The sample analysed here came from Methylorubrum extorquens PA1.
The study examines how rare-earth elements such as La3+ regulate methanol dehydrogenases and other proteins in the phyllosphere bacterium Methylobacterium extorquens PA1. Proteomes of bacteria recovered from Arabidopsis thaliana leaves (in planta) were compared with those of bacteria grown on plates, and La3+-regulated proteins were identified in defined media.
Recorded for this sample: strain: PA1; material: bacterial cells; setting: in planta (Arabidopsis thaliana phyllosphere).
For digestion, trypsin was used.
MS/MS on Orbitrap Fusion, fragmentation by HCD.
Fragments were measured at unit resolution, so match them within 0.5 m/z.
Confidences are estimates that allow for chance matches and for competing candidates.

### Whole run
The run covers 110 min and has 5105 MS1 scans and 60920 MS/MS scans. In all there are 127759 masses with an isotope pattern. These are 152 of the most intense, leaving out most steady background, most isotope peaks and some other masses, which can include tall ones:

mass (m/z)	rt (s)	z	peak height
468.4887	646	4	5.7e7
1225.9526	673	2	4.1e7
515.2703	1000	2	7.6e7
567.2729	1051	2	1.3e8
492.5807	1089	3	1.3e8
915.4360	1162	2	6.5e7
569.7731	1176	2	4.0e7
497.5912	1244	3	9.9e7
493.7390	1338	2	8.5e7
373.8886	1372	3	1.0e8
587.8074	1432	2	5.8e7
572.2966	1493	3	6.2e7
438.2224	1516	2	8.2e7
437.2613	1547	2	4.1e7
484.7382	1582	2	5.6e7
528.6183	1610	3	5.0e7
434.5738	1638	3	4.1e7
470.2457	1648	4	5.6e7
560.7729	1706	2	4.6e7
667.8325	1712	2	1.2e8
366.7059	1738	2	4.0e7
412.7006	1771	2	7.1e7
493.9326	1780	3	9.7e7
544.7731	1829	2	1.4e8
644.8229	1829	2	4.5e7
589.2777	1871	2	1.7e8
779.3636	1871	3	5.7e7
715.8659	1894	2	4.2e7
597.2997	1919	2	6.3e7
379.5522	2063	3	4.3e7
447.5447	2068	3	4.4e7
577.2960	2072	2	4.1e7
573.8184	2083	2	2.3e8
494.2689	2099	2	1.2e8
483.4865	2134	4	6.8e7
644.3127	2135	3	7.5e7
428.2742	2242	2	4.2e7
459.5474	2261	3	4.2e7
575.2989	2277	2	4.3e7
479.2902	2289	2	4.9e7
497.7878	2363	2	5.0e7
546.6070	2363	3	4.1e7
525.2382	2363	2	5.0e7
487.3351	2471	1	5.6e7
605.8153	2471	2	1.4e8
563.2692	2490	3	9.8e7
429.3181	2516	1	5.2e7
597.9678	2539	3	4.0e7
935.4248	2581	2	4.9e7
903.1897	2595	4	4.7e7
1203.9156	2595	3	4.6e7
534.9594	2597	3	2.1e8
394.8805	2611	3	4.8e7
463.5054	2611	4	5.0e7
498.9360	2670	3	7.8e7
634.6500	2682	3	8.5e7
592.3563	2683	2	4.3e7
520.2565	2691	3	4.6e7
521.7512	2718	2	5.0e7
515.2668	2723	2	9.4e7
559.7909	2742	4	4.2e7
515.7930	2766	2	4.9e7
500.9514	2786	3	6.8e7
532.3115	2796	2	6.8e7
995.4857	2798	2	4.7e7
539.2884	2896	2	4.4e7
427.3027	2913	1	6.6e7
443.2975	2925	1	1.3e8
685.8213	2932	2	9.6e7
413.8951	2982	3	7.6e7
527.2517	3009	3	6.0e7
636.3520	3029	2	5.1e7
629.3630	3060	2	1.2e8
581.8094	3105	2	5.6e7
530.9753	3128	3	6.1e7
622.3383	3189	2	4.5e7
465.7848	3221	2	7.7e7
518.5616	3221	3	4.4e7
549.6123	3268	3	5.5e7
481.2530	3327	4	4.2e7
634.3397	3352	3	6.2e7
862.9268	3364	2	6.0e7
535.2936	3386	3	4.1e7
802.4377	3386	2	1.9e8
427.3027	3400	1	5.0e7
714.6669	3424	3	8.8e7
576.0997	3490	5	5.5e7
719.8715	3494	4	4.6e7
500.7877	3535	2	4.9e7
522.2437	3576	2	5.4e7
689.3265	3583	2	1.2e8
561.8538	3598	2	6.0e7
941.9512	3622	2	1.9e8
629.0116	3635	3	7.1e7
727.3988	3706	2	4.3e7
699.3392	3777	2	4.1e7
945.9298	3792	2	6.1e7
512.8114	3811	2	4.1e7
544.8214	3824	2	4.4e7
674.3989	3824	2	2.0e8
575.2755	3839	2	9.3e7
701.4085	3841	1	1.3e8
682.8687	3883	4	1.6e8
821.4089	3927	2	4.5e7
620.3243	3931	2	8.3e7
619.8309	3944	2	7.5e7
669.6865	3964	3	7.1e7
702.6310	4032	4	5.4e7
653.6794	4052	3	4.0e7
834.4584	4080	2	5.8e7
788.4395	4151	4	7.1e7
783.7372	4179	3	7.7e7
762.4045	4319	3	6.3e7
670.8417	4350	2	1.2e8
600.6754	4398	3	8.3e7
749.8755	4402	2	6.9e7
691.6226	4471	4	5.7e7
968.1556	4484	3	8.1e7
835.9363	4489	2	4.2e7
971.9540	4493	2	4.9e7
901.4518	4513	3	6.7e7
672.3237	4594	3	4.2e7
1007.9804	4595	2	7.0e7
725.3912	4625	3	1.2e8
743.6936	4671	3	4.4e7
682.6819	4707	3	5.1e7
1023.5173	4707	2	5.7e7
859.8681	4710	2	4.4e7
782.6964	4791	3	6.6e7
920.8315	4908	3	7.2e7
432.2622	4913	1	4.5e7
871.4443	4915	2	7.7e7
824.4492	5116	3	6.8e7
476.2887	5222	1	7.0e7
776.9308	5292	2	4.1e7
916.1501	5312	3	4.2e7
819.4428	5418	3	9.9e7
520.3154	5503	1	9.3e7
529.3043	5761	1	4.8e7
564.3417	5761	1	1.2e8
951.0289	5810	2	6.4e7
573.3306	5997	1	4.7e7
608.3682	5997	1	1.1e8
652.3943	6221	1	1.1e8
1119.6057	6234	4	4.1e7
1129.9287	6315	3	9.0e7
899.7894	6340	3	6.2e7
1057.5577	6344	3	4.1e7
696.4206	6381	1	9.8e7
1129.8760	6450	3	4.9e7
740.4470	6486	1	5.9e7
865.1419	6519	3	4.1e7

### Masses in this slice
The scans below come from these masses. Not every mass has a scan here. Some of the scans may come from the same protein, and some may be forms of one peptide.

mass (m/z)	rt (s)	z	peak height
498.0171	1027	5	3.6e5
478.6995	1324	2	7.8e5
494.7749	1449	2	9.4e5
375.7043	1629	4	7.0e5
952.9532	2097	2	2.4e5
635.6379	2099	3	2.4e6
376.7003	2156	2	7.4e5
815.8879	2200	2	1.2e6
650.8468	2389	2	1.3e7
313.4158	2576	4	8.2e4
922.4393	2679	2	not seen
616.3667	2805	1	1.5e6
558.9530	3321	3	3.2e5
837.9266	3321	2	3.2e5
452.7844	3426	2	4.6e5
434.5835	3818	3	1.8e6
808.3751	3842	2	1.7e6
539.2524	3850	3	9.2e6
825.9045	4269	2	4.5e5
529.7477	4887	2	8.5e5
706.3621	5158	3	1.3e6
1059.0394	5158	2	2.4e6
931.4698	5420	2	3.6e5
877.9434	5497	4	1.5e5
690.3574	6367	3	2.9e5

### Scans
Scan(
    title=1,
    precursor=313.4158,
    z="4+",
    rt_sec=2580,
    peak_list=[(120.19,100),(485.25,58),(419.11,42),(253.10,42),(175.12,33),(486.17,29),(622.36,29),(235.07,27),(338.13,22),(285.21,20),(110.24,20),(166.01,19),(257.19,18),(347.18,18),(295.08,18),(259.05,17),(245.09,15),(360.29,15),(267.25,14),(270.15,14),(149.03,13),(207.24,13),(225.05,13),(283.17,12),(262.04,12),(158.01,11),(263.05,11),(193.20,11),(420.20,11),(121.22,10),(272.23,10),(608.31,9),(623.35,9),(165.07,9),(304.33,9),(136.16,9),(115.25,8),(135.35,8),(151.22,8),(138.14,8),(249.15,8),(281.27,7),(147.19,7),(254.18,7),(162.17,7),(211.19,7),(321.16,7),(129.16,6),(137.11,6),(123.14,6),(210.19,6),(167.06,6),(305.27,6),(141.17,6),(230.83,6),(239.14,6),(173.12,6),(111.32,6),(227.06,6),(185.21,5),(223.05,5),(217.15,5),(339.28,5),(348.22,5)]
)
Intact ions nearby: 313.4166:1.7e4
Sequences that fit:
1. LRFDPHFYR 85%
Source protein: Glycosyltransferase (KEC54_08020, A0AAX3WLT2, Methylorubrum extorquens)
Fragment assignments:
immonium F	120.19
y3	485.25
b2-NH3	253.10
y1	175.12
y4	622.36
y2	338.13
y5++	360.29
b2	270.15
y4 isotope	623.35
immonium Y	136.16
y2-NH3	321.16

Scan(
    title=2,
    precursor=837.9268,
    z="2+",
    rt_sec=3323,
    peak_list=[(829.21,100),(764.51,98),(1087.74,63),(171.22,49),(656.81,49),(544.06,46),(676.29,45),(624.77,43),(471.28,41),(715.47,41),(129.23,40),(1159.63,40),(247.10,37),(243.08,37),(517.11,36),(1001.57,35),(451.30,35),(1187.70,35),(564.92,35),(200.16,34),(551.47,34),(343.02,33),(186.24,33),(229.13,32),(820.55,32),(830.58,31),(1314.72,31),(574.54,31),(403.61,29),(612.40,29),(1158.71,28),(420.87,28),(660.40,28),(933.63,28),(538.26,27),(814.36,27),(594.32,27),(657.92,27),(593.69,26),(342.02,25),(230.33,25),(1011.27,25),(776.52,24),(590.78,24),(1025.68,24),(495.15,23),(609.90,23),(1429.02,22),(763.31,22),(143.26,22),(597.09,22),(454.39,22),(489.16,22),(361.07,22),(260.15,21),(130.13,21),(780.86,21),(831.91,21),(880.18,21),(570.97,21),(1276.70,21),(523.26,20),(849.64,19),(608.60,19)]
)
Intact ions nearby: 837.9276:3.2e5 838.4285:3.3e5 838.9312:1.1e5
Sequences that fit:
1. AVVEQFREQVQNVE 99%
Source protein: YicC family protein (KEC54_11470, A0AAX3WPE8, Methylorubrum extorquens)
Fragment assignments:
prec-H2O++	829.21
b13++	764.51
b9	1087.74
b2	171.22
y2	247.10
y8	1001.57
b7	830.58
b11	1314.72
a10	1158.71
b12	1429.02
a2	143.26
y4	489.16
y3	361.07
y10	1276.70

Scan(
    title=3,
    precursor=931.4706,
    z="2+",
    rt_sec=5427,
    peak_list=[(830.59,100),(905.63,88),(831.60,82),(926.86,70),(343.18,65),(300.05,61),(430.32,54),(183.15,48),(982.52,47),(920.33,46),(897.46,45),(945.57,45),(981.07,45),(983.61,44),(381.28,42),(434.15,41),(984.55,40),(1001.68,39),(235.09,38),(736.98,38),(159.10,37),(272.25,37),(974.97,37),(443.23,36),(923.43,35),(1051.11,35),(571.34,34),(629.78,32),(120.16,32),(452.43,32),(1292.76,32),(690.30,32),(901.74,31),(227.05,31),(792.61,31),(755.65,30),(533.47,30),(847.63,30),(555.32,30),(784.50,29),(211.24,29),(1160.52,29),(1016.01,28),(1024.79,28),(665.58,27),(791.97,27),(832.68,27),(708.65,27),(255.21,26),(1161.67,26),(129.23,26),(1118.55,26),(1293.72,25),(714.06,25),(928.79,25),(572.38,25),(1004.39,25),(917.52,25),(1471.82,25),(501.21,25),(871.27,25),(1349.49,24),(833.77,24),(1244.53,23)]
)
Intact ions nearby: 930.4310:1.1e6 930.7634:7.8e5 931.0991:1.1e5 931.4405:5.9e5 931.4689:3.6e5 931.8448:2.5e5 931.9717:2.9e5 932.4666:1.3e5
Sequences that fit:
1. WLEAAMC(+57.02)GIPSIVSATR 70%
Source protein: Glycosyltransferase (KEC54_08020, A0AAX3WLT2, Methylorubrum extorquens), if the peptide is right
Fragment assignments:
y8	830.59
b2	300.05
y4	434.15
a2	272.25
b5	571.34
y5	533.47
y11	1160.52
y11 isotope	1161.67
a9	1004.39
y10++	501.21

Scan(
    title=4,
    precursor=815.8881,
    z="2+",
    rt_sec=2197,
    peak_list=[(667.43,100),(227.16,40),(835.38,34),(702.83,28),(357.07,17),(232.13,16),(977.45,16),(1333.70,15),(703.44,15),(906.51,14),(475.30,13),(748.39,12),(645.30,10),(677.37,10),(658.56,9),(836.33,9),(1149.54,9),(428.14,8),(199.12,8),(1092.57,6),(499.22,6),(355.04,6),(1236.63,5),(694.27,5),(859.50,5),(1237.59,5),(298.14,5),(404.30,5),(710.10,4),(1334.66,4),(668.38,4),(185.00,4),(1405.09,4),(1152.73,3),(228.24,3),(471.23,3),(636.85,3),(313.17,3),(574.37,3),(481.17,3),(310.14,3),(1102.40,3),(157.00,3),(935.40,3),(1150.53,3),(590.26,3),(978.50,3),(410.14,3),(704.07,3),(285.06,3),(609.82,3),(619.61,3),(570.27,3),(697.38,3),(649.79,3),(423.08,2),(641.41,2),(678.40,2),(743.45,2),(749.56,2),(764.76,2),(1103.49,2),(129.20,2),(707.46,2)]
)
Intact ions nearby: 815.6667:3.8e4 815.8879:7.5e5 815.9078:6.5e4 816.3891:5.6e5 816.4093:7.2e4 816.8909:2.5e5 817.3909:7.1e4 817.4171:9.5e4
Sequences that fit:
1. LLAPSGDAASASDAGDGR 99%
Source protein: Glycosyltransferase (KEC54_08020, A0AAX3WLT2, Methylorubrum extorquens)
Fragment assignments:
y15++	667.43
b2	227.16
y9	835.38
y16++	702.83
y2	232.13
y11	977.45
y15	1333.70
y10	906.51
y5	475.30
y8	748.39
y7	677.37
y15-H2O++	658.56
y9 isotope	836.33
y13	1149.54
y12	1092.57
y14	1236.63
y14 isotope	1237.59
b3	298.14
y4	404.30
y15 isotope	1334.66
y13 isotope	1150.53
y6	590.26
y11 isotope	978.50
a8	697.38
y7 isotope	678.40
y8 isotope	749.56
b8-H2O	707.46

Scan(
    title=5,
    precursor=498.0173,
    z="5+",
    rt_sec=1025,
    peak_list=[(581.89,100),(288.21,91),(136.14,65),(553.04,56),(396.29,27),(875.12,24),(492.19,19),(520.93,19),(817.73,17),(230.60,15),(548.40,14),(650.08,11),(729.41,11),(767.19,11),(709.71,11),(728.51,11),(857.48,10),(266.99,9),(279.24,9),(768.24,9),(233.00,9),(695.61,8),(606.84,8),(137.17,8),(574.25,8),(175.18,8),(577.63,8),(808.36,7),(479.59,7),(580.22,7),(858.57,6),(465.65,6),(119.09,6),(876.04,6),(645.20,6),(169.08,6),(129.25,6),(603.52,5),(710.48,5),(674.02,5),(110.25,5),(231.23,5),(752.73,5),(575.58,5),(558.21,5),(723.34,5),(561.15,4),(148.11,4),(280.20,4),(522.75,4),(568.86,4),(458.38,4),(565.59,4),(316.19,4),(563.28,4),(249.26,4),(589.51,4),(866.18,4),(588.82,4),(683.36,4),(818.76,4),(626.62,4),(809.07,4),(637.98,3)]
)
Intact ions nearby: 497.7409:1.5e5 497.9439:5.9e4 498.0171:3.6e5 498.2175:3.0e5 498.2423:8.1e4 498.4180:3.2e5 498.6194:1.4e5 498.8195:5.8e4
Sequences that fit: no peptide assigned

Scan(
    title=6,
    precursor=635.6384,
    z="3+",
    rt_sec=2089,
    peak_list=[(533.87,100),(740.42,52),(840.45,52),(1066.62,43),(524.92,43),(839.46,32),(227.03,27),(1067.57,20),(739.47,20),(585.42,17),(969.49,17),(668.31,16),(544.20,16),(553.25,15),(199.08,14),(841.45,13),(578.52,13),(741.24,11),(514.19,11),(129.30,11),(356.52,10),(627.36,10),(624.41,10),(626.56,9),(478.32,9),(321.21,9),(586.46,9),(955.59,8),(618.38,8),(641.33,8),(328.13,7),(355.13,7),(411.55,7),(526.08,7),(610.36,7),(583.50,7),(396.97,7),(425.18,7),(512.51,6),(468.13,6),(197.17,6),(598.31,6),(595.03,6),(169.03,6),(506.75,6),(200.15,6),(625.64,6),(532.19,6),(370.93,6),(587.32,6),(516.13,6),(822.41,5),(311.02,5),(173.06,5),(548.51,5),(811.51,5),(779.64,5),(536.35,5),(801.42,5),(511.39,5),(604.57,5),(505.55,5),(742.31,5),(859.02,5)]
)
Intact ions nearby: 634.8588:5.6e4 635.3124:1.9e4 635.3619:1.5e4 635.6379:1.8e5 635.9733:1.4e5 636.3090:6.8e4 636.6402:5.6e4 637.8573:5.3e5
Sequences that fit:
1. NDKGEPVVPETADQYSR 99%
Source protein: Cytochrome c1 (KEC54_14390, A0AAX3W8Q0, Methylorubrum extorquens)
Fragment assignments:
y9++	533.87
b7	740.42
y7	840.45
y9	1066.62
b8	839.46
y9 isotope	1067.57
y6	739.47
y8	969.49
y5	668.31
b5	544.20
y4	553.25
y7 isotope	841.45
b7 isotope	741.24
b6++	321.21
b6	641.33
b12-H2O++	610.36
y10++	583.50
y3	425.18
y4-NH3	536.35

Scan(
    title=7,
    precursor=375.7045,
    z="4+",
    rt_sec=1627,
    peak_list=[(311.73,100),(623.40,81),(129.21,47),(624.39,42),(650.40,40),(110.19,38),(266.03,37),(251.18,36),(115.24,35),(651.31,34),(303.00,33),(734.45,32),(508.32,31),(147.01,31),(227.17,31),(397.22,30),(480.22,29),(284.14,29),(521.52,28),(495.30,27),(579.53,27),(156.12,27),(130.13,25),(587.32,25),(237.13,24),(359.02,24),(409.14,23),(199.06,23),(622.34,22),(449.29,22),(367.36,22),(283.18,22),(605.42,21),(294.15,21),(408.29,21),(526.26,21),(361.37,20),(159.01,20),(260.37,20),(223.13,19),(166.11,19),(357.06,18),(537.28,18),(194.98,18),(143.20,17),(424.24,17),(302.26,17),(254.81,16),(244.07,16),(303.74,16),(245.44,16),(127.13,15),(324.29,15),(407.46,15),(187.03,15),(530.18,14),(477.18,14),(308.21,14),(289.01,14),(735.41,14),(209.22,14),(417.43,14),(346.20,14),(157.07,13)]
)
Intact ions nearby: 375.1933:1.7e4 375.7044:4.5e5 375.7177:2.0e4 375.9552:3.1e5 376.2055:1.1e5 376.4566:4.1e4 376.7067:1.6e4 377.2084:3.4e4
Sequences that fit:
1. VGGEVHGLQPELHK 99%
Source protein: Cytochrome c1 (KEC54_14390, A0AAX3W8Q0, Methylorubrum extorquens)
Fragment assignments:
y5	623.40
a2 or y1-H2O	129.21
y5 isotope	624.39
immonium H	110.19
y2-H2O	266.03
y1	147.01
y3	397.22
y2	284.14
y10++	579.53
y4	526.26

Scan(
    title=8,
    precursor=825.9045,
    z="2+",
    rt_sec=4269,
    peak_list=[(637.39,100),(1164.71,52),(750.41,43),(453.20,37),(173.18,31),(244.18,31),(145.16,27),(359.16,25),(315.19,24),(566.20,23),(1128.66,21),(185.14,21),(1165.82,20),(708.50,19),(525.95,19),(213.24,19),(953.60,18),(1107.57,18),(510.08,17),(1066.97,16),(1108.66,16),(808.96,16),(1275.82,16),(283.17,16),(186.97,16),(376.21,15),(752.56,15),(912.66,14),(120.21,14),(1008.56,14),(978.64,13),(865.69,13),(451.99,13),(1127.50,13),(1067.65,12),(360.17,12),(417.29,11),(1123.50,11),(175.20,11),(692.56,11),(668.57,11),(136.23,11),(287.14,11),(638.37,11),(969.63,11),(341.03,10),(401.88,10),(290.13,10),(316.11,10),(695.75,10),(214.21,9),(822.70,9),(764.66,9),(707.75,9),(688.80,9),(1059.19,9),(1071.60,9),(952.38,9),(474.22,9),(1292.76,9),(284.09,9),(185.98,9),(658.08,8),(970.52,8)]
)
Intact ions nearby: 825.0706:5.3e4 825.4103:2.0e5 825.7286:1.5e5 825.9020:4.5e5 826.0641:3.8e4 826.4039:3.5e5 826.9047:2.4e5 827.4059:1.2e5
Sequences that fit:
1. TAADQGEDLIALYDR 99%
Source protein: Glycosyltransferase (KEC54_08020, A0AAX3WLT2, Methylorubrum extorquens)
Fragment assignments:
y5	637.39
y10	1164.71
y6	750.41
y3	453.20
b2	173.18
b3	244.18
a2	145.16
b4	359.16
y4	566.20
y10 isotope	1165.82
y9	1107.57
y8	978.64
y1	175.20
immonium Y	136.23
y5 isotope	638.37
y2	290.13
y11	1292.76

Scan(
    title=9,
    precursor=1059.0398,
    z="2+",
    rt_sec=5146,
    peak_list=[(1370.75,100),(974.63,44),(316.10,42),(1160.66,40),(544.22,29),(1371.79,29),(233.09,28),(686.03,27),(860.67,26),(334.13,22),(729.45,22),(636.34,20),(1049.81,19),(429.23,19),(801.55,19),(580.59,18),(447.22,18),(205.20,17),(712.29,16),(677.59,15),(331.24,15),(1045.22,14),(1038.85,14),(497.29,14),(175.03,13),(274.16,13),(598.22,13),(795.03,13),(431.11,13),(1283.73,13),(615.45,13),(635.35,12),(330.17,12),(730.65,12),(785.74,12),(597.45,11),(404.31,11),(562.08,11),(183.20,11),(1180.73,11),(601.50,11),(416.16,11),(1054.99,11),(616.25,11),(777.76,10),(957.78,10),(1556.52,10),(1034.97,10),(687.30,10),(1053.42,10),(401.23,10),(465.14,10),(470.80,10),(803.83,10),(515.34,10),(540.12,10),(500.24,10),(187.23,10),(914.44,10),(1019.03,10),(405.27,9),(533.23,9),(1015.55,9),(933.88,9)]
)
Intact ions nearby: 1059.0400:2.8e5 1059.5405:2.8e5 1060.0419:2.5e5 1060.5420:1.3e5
Sequences that fit:
1. TMTIDGQPIWNGTSDLIVR 99%
Source protein: Glutamine amidotransferase (BK022_18205, Q8RPA2, Methylorubrum extorquens)
Fragment assignments:
y12	1370.75
y9	974.63
b3-H2O	316.10
y10	1160.66
b5-H2O	544.22
y12 isotope	1371.79
b2	233.09
y12++	686.03
b3	334.13
b4-H2O	429.23
b4	447.22
a2	205.20
y1	175.03
y2	274.16
y5	615.45
y4	500.24

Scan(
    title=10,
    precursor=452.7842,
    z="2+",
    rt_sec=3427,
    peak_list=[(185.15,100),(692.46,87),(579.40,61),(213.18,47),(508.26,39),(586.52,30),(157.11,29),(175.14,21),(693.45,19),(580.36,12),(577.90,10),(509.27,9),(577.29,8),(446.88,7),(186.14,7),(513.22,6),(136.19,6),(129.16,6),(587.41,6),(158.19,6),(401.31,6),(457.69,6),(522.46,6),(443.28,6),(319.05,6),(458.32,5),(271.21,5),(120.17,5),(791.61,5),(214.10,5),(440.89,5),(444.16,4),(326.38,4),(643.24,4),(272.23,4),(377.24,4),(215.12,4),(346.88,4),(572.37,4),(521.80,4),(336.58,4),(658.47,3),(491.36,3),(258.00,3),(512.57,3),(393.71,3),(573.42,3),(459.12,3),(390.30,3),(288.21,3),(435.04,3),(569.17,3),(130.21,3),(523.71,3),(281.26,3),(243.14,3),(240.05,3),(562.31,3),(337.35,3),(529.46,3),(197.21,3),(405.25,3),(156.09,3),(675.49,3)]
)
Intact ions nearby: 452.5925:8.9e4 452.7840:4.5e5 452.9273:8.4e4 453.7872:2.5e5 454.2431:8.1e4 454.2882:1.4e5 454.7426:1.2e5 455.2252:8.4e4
Sequences that fit:
1. LVIAGYLR 99%
Source protein: Glycosyltransferase (KEC54_08020, A0AAX3WLT2, Methylorubrum extorquens)
Fragment assignments:
a2	185.15
y6	692.46
y5	579.40
b2	213.18
y4	508.26
y1-H2O	157.11
y1	175.14
y6 isotope	693.45
y5 isotope	580.36
y4 isotope	509.27
immonium Y	136.19
y2-NH3	271.21
b3	326.38
y2	288.21
y5-NH3	562.31

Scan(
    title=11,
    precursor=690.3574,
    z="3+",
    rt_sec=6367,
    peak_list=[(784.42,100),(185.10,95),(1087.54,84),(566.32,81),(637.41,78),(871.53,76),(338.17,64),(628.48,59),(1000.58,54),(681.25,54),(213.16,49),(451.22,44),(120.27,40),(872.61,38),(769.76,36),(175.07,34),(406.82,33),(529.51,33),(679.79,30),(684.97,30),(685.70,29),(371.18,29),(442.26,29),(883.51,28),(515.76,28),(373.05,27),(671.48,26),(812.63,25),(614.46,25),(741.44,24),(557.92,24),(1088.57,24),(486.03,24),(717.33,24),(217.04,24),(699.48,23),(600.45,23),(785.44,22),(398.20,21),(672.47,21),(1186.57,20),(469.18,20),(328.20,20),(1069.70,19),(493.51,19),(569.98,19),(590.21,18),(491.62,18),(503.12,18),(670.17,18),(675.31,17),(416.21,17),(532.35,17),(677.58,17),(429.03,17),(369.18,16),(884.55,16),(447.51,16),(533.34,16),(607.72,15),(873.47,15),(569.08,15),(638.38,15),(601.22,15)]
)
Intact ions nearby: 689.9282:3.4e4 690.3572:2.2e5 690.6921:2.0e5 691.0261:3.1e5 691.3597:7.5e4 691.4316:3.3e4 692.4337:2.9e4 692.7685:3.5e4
Sequences that fit:
1. VLDSAAAIAAVSESFADIYR 99%
Source protein: Glycosyltransferase (KEC54_08020, A0AAX3WLT2, Methylorubrum extorquens)
Fragment assignments:
y6	784.42
a2	185.10
y9	1087.54
y4	566.32
y5	637.41
y7 or y17++	871.53
y2	338.17
b7	628.48
y8	1000.58
b2	213.16
y3	451.22
immonium F	120.27
y1	175.07
b10++	442.26
b10	883.51
b8	741.44
y9 isotope	1088.57
y6 isotope	785.44
y10	1186.57
b3	328.20
b12	1069.70
b10 isotope	884.55
y5 isotope	638.38

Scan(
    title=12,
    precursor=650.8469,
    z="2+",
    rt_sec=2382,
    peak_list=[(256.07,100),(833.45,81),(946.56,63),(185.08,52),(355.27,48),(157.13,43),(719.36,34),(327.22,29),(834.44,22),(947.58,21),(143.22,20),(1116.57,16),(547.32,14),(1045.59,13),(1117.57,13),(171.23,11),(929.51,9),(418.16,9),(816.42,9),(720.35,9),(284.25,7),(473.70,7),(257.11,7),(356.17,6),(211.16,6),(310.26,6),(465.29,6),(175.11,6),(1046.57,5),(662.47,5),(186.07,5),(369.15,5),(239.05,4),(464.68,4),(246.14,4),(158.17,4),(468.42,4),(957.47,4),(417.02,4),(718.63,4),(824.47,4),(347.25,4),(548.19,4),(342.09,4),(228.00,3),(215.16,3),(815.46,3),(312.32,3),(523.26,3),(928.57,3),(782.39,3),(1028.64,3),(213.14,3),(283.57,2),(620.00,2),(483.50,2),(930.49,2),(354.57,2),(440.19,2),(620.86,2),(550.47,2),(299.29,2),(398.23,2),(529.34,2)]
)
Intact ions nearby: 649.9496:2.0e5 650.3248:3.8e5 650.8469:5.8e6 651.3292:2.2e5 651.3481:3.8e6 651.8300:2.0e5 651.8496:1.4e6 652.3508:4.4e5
Sequences that fit:
1. AIAVINGDEATAR 99%
Source protein: Glutamine amidotransferase (BK022_18205, Q8RPA2, Methylorubrum extorquens)
Fragment assignments:
b3	256.07
y8	833.45
y9	946.56
b2	185.08
b4	355.27
a2	157.13
y7	719.36
a4	327.22
y8 isotope	834.44
y9 isotope	947.58
y11	1116.57
y5	547.32
y10	1045.59
y11 isotope	1117.57
y9-NH3	929.51
y4	418.16
y8-NH3	816.42
y7 isotope	720.35
b4 isotope	356.17
y1	175.11
y10 isotope	1046.57
y6	662.47
y2	246.14
b5	468.42
y3	347.25
y5 isotope	548.19
y8-H2O	815.46
y10++	523.26
y9-H2O	928.57
y9-NH3 isotope	930.49
y5-H2O	529.34

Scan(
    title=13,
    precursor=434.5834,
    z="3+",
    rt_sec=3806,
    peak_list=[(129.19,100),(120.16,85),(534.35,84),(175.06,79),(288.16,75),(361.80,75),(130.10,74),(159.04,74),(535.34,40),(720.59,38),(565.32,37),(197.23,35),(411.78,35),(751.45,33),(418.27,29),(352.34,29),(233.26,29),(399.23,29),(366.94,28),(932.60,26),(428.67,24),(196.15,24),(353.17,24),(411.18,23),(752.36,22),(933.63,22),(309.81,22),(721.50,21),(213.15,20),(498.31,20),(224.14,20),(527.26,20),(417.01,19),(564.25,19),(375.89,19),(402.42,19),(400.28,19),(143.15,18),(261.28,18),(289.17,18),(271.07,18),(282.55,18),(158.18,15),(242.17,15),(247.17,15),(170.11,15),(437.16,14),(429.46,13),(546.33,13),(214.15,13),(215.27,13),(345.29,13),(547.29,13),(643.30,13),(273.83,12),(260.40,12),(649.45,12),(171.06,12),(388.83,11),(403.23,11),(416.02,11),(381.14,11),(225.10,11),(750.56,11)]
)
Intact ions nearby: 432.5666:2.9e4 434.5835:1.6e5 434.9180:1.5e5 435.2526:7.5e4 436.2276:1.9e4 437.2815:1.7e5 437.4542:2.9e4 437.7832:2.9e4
Sequences that fit: unassigned

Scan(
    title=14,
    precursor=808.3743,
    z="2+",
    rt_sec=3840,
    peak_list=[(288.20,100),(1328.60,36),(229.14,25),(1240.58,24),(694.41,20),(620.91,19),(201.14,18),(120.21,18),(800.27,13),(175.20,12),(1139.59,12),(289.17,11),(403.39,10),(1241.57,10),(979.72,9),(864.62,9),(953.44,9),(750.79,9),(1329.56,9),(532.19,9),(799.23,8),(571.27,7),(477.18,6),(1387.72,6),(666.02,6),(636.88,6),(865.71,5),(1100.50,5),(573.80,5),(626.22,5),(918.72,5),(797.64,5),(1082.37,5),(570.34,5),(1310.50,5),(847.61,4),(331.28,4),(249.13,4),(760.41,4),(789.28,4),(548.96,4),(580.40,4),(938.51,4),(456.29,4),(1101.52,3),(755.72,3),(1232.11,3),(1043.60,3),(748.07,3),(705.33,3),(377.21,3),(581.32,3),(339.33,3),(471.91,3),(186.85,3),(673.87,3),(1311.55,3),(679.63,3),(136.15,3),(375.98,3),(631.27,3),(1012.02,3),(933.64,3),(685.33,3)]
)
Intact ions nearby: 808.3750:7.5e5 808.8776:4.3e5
Sequences that fit:
1. DLFTC(+57.02)DGFKEDIR 99%
Source protein: Glutamine amidotransferase (BK022_18205, Q8RPA2, Methylorubrum extorquens)
Fragment assignments:
y2	288.20
b11	1328.60
b2	229.14
y10	1240.58
y11++	694.41
y10++	620.91
a2	201.14
immonium F	120.21
prec-NH3++	800.27
y1	175.20
y9	1139.59
y3	403.39
y10 isotope	1241.57
y8	979.72
y7	864.62
y12++	750.79
b11 isotope	1329.56
y4	532.19
prec-H2O++	799.23
b4	477.18
y11	1387.72
y7 isotope	865.71
y9++	570.34
b11-H2O	1310.50
b8-H2O	938.51

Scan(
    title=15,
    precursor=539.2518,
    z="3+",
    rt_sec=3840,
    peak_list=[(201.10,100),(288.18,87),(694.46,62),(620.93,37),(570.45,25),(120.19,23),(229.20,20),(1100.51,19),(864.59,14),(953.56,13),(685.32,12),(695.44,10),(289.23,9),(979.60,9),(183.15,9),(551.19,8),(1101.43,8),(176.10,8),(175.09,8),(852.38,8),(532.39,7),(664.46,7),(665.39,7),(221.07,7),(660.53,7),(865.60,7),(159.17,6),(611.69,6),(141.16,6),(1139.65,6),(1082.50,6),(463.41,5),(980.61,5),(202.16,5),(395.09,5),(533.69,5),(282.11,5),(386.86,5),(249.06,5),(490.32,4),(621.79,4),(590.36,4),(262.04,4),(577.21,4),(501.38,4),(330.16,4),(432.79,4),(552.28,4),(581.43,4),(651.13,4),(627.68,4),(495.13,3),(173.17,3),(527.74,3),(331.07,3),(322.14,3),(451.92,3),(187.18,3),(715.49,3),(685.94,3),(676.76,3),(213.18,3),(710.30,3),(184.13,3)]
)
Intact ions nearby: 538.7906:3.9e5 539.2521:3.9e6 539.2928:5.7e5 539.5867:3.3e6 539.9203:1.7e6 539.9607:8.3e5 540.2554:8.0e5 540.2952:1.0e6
Same neutral mass as scan 14, at another charge and at about the same time. Shared peaks include that scan's y2, y4, y7, y8, y9, y9++, y10++ and y11++.
Sequences that fit:
1. DLFTC(+57.02)DGFKEDIR 99%
Source protein: Glutamine amidotransferase (BK022_18205, Q8RPA2, Methylorubrum extorquens)
Fragment assignments:
a2	201.10
y2	288.18
y11++	694.46
y10++	620.93
y9++	570.45
immonium F	120.19
b2	229.20
y7	864.59
y11-H2O++	685.32
y8	979.60
y4	532.39
y5	660.53
y7 isotope	865.60
y9	1139.65
y8 isotope	980.61
y8++	490.32
y7++	432.79

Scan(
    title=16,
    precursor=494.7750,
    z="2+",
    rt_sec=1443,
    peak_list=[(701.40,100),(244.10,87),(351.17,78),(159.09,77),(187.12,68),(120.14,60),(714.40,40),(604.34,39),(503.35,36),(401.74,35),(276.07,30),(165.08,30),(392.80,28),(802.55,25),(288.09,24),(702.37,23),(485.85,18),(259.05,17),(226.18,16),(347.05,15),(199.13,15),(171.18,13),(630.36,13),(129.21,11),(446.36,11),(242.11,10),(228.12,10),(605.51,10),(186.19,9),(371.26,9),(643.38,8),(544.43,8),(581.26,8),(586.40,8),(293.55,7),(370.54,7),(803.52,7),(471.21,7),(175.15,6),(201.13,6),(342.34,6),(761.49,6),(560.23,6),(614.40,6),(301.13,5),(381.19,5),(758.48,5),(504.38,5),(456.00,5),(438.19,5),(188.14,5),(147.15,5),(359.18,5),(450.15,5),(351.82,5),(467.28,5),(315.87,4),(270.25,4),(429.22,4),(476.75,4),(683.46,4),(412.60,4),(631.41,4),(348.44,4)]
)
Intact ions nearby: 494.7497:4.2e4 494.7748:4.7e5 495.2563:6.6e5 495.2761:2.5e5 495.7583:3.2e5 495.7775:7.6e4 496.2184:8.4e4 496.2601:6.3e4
Sequences that fit:
1. SVTPTGSIAR 99%
Source protein: Glycosyltransferase (KEC54_08020, A0AAX3WLT2, Methylorubrum extorquens)
Fragment assignments:
y7	701.40
y7++	351.17
a2	159.09
b2	187.12
y6	604.34
y5	503.35
y8++	401.74
y8-H2O++	392.80
y8	802.55
b3	288.09
y7 isotope	702.37
prec-H2O++	485.85
b7	630.36
y4	446.36
y2-H2O	228.12
y6 isotope	605.51
y6-H2O	586.40
y8 isotope	803.52
y1	175.15
y5 isotope	504.38
y3	359.18
b3-H2O	270.25
y4-NH3	429.22
y7-H2O	683.46
b7 isotope	631.41

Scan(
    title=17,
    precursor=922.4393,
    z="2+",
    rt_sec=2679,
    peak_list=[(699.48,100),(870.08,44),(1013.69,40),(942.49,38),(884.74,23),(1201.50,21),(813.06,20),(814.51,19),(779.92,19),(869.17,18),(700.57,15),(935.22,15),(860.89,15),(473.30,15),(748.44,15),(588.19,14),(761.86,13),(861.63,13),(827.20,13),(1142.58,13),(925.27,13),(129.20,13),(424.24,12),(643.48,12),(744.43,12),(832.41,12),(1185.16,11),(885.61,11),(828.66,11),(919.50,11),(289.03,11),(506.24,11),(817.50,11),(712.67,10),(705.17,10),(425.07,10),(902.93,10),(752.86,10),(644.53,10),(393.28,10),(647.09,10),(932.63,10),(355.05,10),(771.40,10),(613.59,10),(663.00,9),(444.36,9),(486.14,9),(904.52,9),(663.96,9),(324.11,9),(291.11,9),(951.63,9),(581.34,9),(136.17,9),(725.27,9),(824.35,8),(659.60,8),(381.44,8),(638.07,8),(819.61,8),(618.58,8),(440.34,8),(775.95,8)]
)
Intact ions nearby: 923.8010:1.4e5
Sequences that fit:
1. GVVETESEAGADPEALNR 99%
Source protein: YicC family protein (KEC54_11470, A0AAX3WPE8, Methylorubrum extorquens)
Fragment assignments:
y6	699.48
y10	1013.69
y9	942.49
y7	814.51
y6 isotope	700.57
y4	473.30
y11	1142.58
a2	129.20

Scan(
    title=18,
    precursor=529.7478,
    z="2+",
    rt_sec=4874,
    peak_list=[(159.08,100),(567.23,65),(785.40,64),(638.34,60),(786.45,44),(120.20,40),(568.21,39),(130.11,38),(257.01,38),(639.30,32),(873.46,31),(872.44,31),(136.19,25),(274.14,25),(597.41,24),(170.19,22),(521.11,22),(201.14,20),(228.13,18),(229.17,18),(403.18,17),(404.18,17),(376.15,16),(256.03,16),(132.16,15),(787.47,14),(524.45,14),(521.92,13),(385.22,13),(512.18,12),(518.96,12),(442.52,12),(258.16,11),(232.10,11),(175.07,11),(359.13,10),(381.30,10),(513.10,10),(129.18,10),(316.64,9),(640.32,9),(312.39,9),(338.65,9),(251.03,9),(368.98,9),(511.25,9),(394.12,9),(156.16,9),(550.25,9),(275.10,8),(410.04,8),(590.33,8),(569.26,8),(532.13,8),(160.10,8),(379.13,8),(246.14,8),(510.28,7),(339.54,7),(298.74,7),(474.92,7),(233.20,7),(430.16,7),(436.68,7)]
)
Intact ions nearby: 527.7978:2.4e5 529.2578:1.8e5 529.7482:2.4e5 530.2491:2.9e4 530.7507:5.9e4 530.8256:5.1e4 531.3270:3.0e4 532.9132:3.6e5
Sequences that fit:
1. WSFAGMFGR 99%
Source protein: Cytochrome c1 (KEC54_14390, A0AAX3W8Q0, Methylorubrum extorquens)
Fragment assignments:
y5	567.23
y7	785.40
y6	638.34
immonium F	120.20
y6 isotope	639.30
y8	872.44
b2	274.14
b3-H2O	403.18
y2	232.10
y1	175.07
y5-NH3	550.25
y3	379.13
a2	246.14
y4	510.28
y8++	436.68

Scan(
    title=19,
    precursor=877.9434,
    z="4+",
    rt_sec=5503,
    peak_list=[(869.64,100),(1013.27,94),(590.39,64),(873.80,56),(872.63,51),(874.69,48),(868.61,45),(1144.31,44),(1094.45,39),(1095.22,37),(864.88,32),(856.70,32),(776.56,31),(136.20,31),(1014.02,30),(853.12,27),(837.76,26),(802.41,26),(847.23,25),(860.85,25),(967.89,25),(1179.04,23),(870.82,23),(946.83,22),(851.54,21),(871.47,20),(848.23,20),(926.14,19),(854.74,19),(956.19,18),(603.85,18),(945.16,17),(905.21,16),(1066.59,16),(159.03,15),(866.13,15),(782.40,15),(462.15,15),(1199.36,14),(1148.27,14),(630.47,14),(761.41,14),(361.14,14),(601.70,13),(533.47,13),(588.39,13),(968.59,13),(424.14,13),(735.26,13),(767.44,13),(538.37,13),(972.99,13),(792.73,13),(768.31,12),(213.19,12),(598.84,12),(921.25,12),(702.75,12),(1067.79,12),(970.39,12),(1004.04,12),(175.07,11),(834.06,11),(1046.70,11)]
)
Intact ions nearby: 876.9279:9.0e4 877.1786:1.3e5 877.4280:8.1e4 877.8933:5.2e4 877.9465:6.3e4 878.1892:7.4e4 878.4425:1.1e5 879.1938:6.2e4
Sequences that fit:
1. AGRFENLSLTLVDHALATDYVSEETWGATSVR 90%
Source protein: Glycosyltransferase (KEC54_08020, A0AAX3WLT2, Methylorubrum extorquens)
Fragment assignments:
b16++	869.64
b19++	1013.27
y6	590.39
prec-H2O++++	873.80
b21++	1144.31
b20++	1094.45
y7	776.56
immonium Y	136.20
b17+++	603.85
b17++	905.21
immonium W	159.03
y4	462.15
y3	361.14
y5	533.47
b19-H2O++	1004.04
y1	175.07

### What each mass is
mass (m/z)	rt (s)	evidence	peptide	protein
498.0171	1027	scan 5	no label	-
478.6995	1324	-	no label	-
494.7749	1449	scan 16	SVTPTGSIAR	Glycosyltransferase (A0AAX3WLT2)
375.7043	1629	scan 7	VGGEVHGLQPELHK	Cytochrome c1 (A0AAX3W8Q0)
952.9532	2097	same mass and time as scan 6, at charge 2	NDKGEPVVPETADQYSR	Cytochrome c1 (A0AAX3W8Q0)
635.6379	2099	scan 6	NDKGEPVVPETADQYSR	Cytochrome c1 (A0AAX3W8Q0)
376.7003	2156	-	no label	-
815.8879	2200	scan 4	LLAPSGDAASASDAGDGR	Glycosyltransferase (A0AAX3WLT2)
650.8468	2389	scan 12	AIAVINGDEATAR	Glutamine amidotransferase (Q8RPA2)
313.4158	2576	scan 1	LRFDPHFYR	Glycosyltransferase (A0AAX3WLT2)
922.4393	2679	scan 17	GVVETESEAGADPEALNR	YicC family protein (A0AAX3WPE8)
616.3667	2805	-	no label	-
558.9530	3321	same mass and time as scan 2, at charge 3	AVVEQFREQVQNVE	YicC family protein (A0AAX3WPE8)
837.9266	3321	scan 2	AVVEQFREQVQNVE	YicC family protein (A0AAX3WPE8)
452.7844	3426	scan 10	LVIAGYLR	Glycosyltransferase (A0AAX3WLT2)
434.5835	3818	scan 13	no label	-
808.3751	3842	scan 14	DLFTC(+57.02)DGFKEDIR	Glutamine amidotransferase (Q8RPA2)
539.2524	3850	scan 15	DLFTC(+57.02)DGFKEDIR	Glutamine amidotransferase (Q8RPA2)
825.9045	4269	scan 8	TAADQGEDLIALYDR	Glycosyltransferase (A0AAX3WLT2)
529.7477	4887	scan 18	WSFAGMFGR	Cytochrome c1 (A0AAX3W8Q0)
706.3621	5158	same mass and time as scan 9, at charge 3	TMTIDGQPIWNGTSDLIVR	Glutamine amidotransferase (Q8RPA2)
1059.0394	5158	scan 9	TMTIDGQPIWNGTSDLIVR	Glutamine amidotransferase (Q8RPA2)
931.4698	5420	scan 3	WLEAAMC(+57.02)GIPSIVSATR (uncertain)	Glycosyltransferase (A0AAX3WLT2), if the peptide is right
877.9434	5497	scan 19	AGRFENLSLTLVDHALATDYVSEETWGATSVR	Glycosyltransferase (A0AAX3WLT2)
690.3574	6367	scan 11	VLDSAAAIAAVSESFADIYR	Glycosyltransferase (A0AAX3WLT2)

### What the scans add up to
- Scans 1, 4, 8, 10, 11, 16 and 19: 7 peptides of Glycosyltransferase (KEC54_08020, A0AAX3WLT2, Methylorubrum extorquens). These scans cover residues 211-219, 691-698, 1041-1050, 1057-1076, 1129-1160 and 1260-1292 of its 1296 residues. Scan 3 may belong here too.
- Scans 2 and 17: 2 peptides of YicC family protein (KEC54_11470, A0AAX3WPE8, Methylorubrum extorquens). These scans cover residues 126-143 and 291-304 of its 304 residues.
- Scans 6, 7 and 18: 3 peptides of Cytochrome c1 (KEC54_14390, A0AAX3W8Q0, Methylorubrum extorquens). These scans cover residues 36-44, 220-236 and 282-295 of its 297 residues.
- Scans 9, 12, 14 and 15: 3 peptides of Glutamine amidotransferase (BK022_18205, Q8RPA2, Methylorubrum extorquens). These scans cover residues 10-54 of its 115 residues.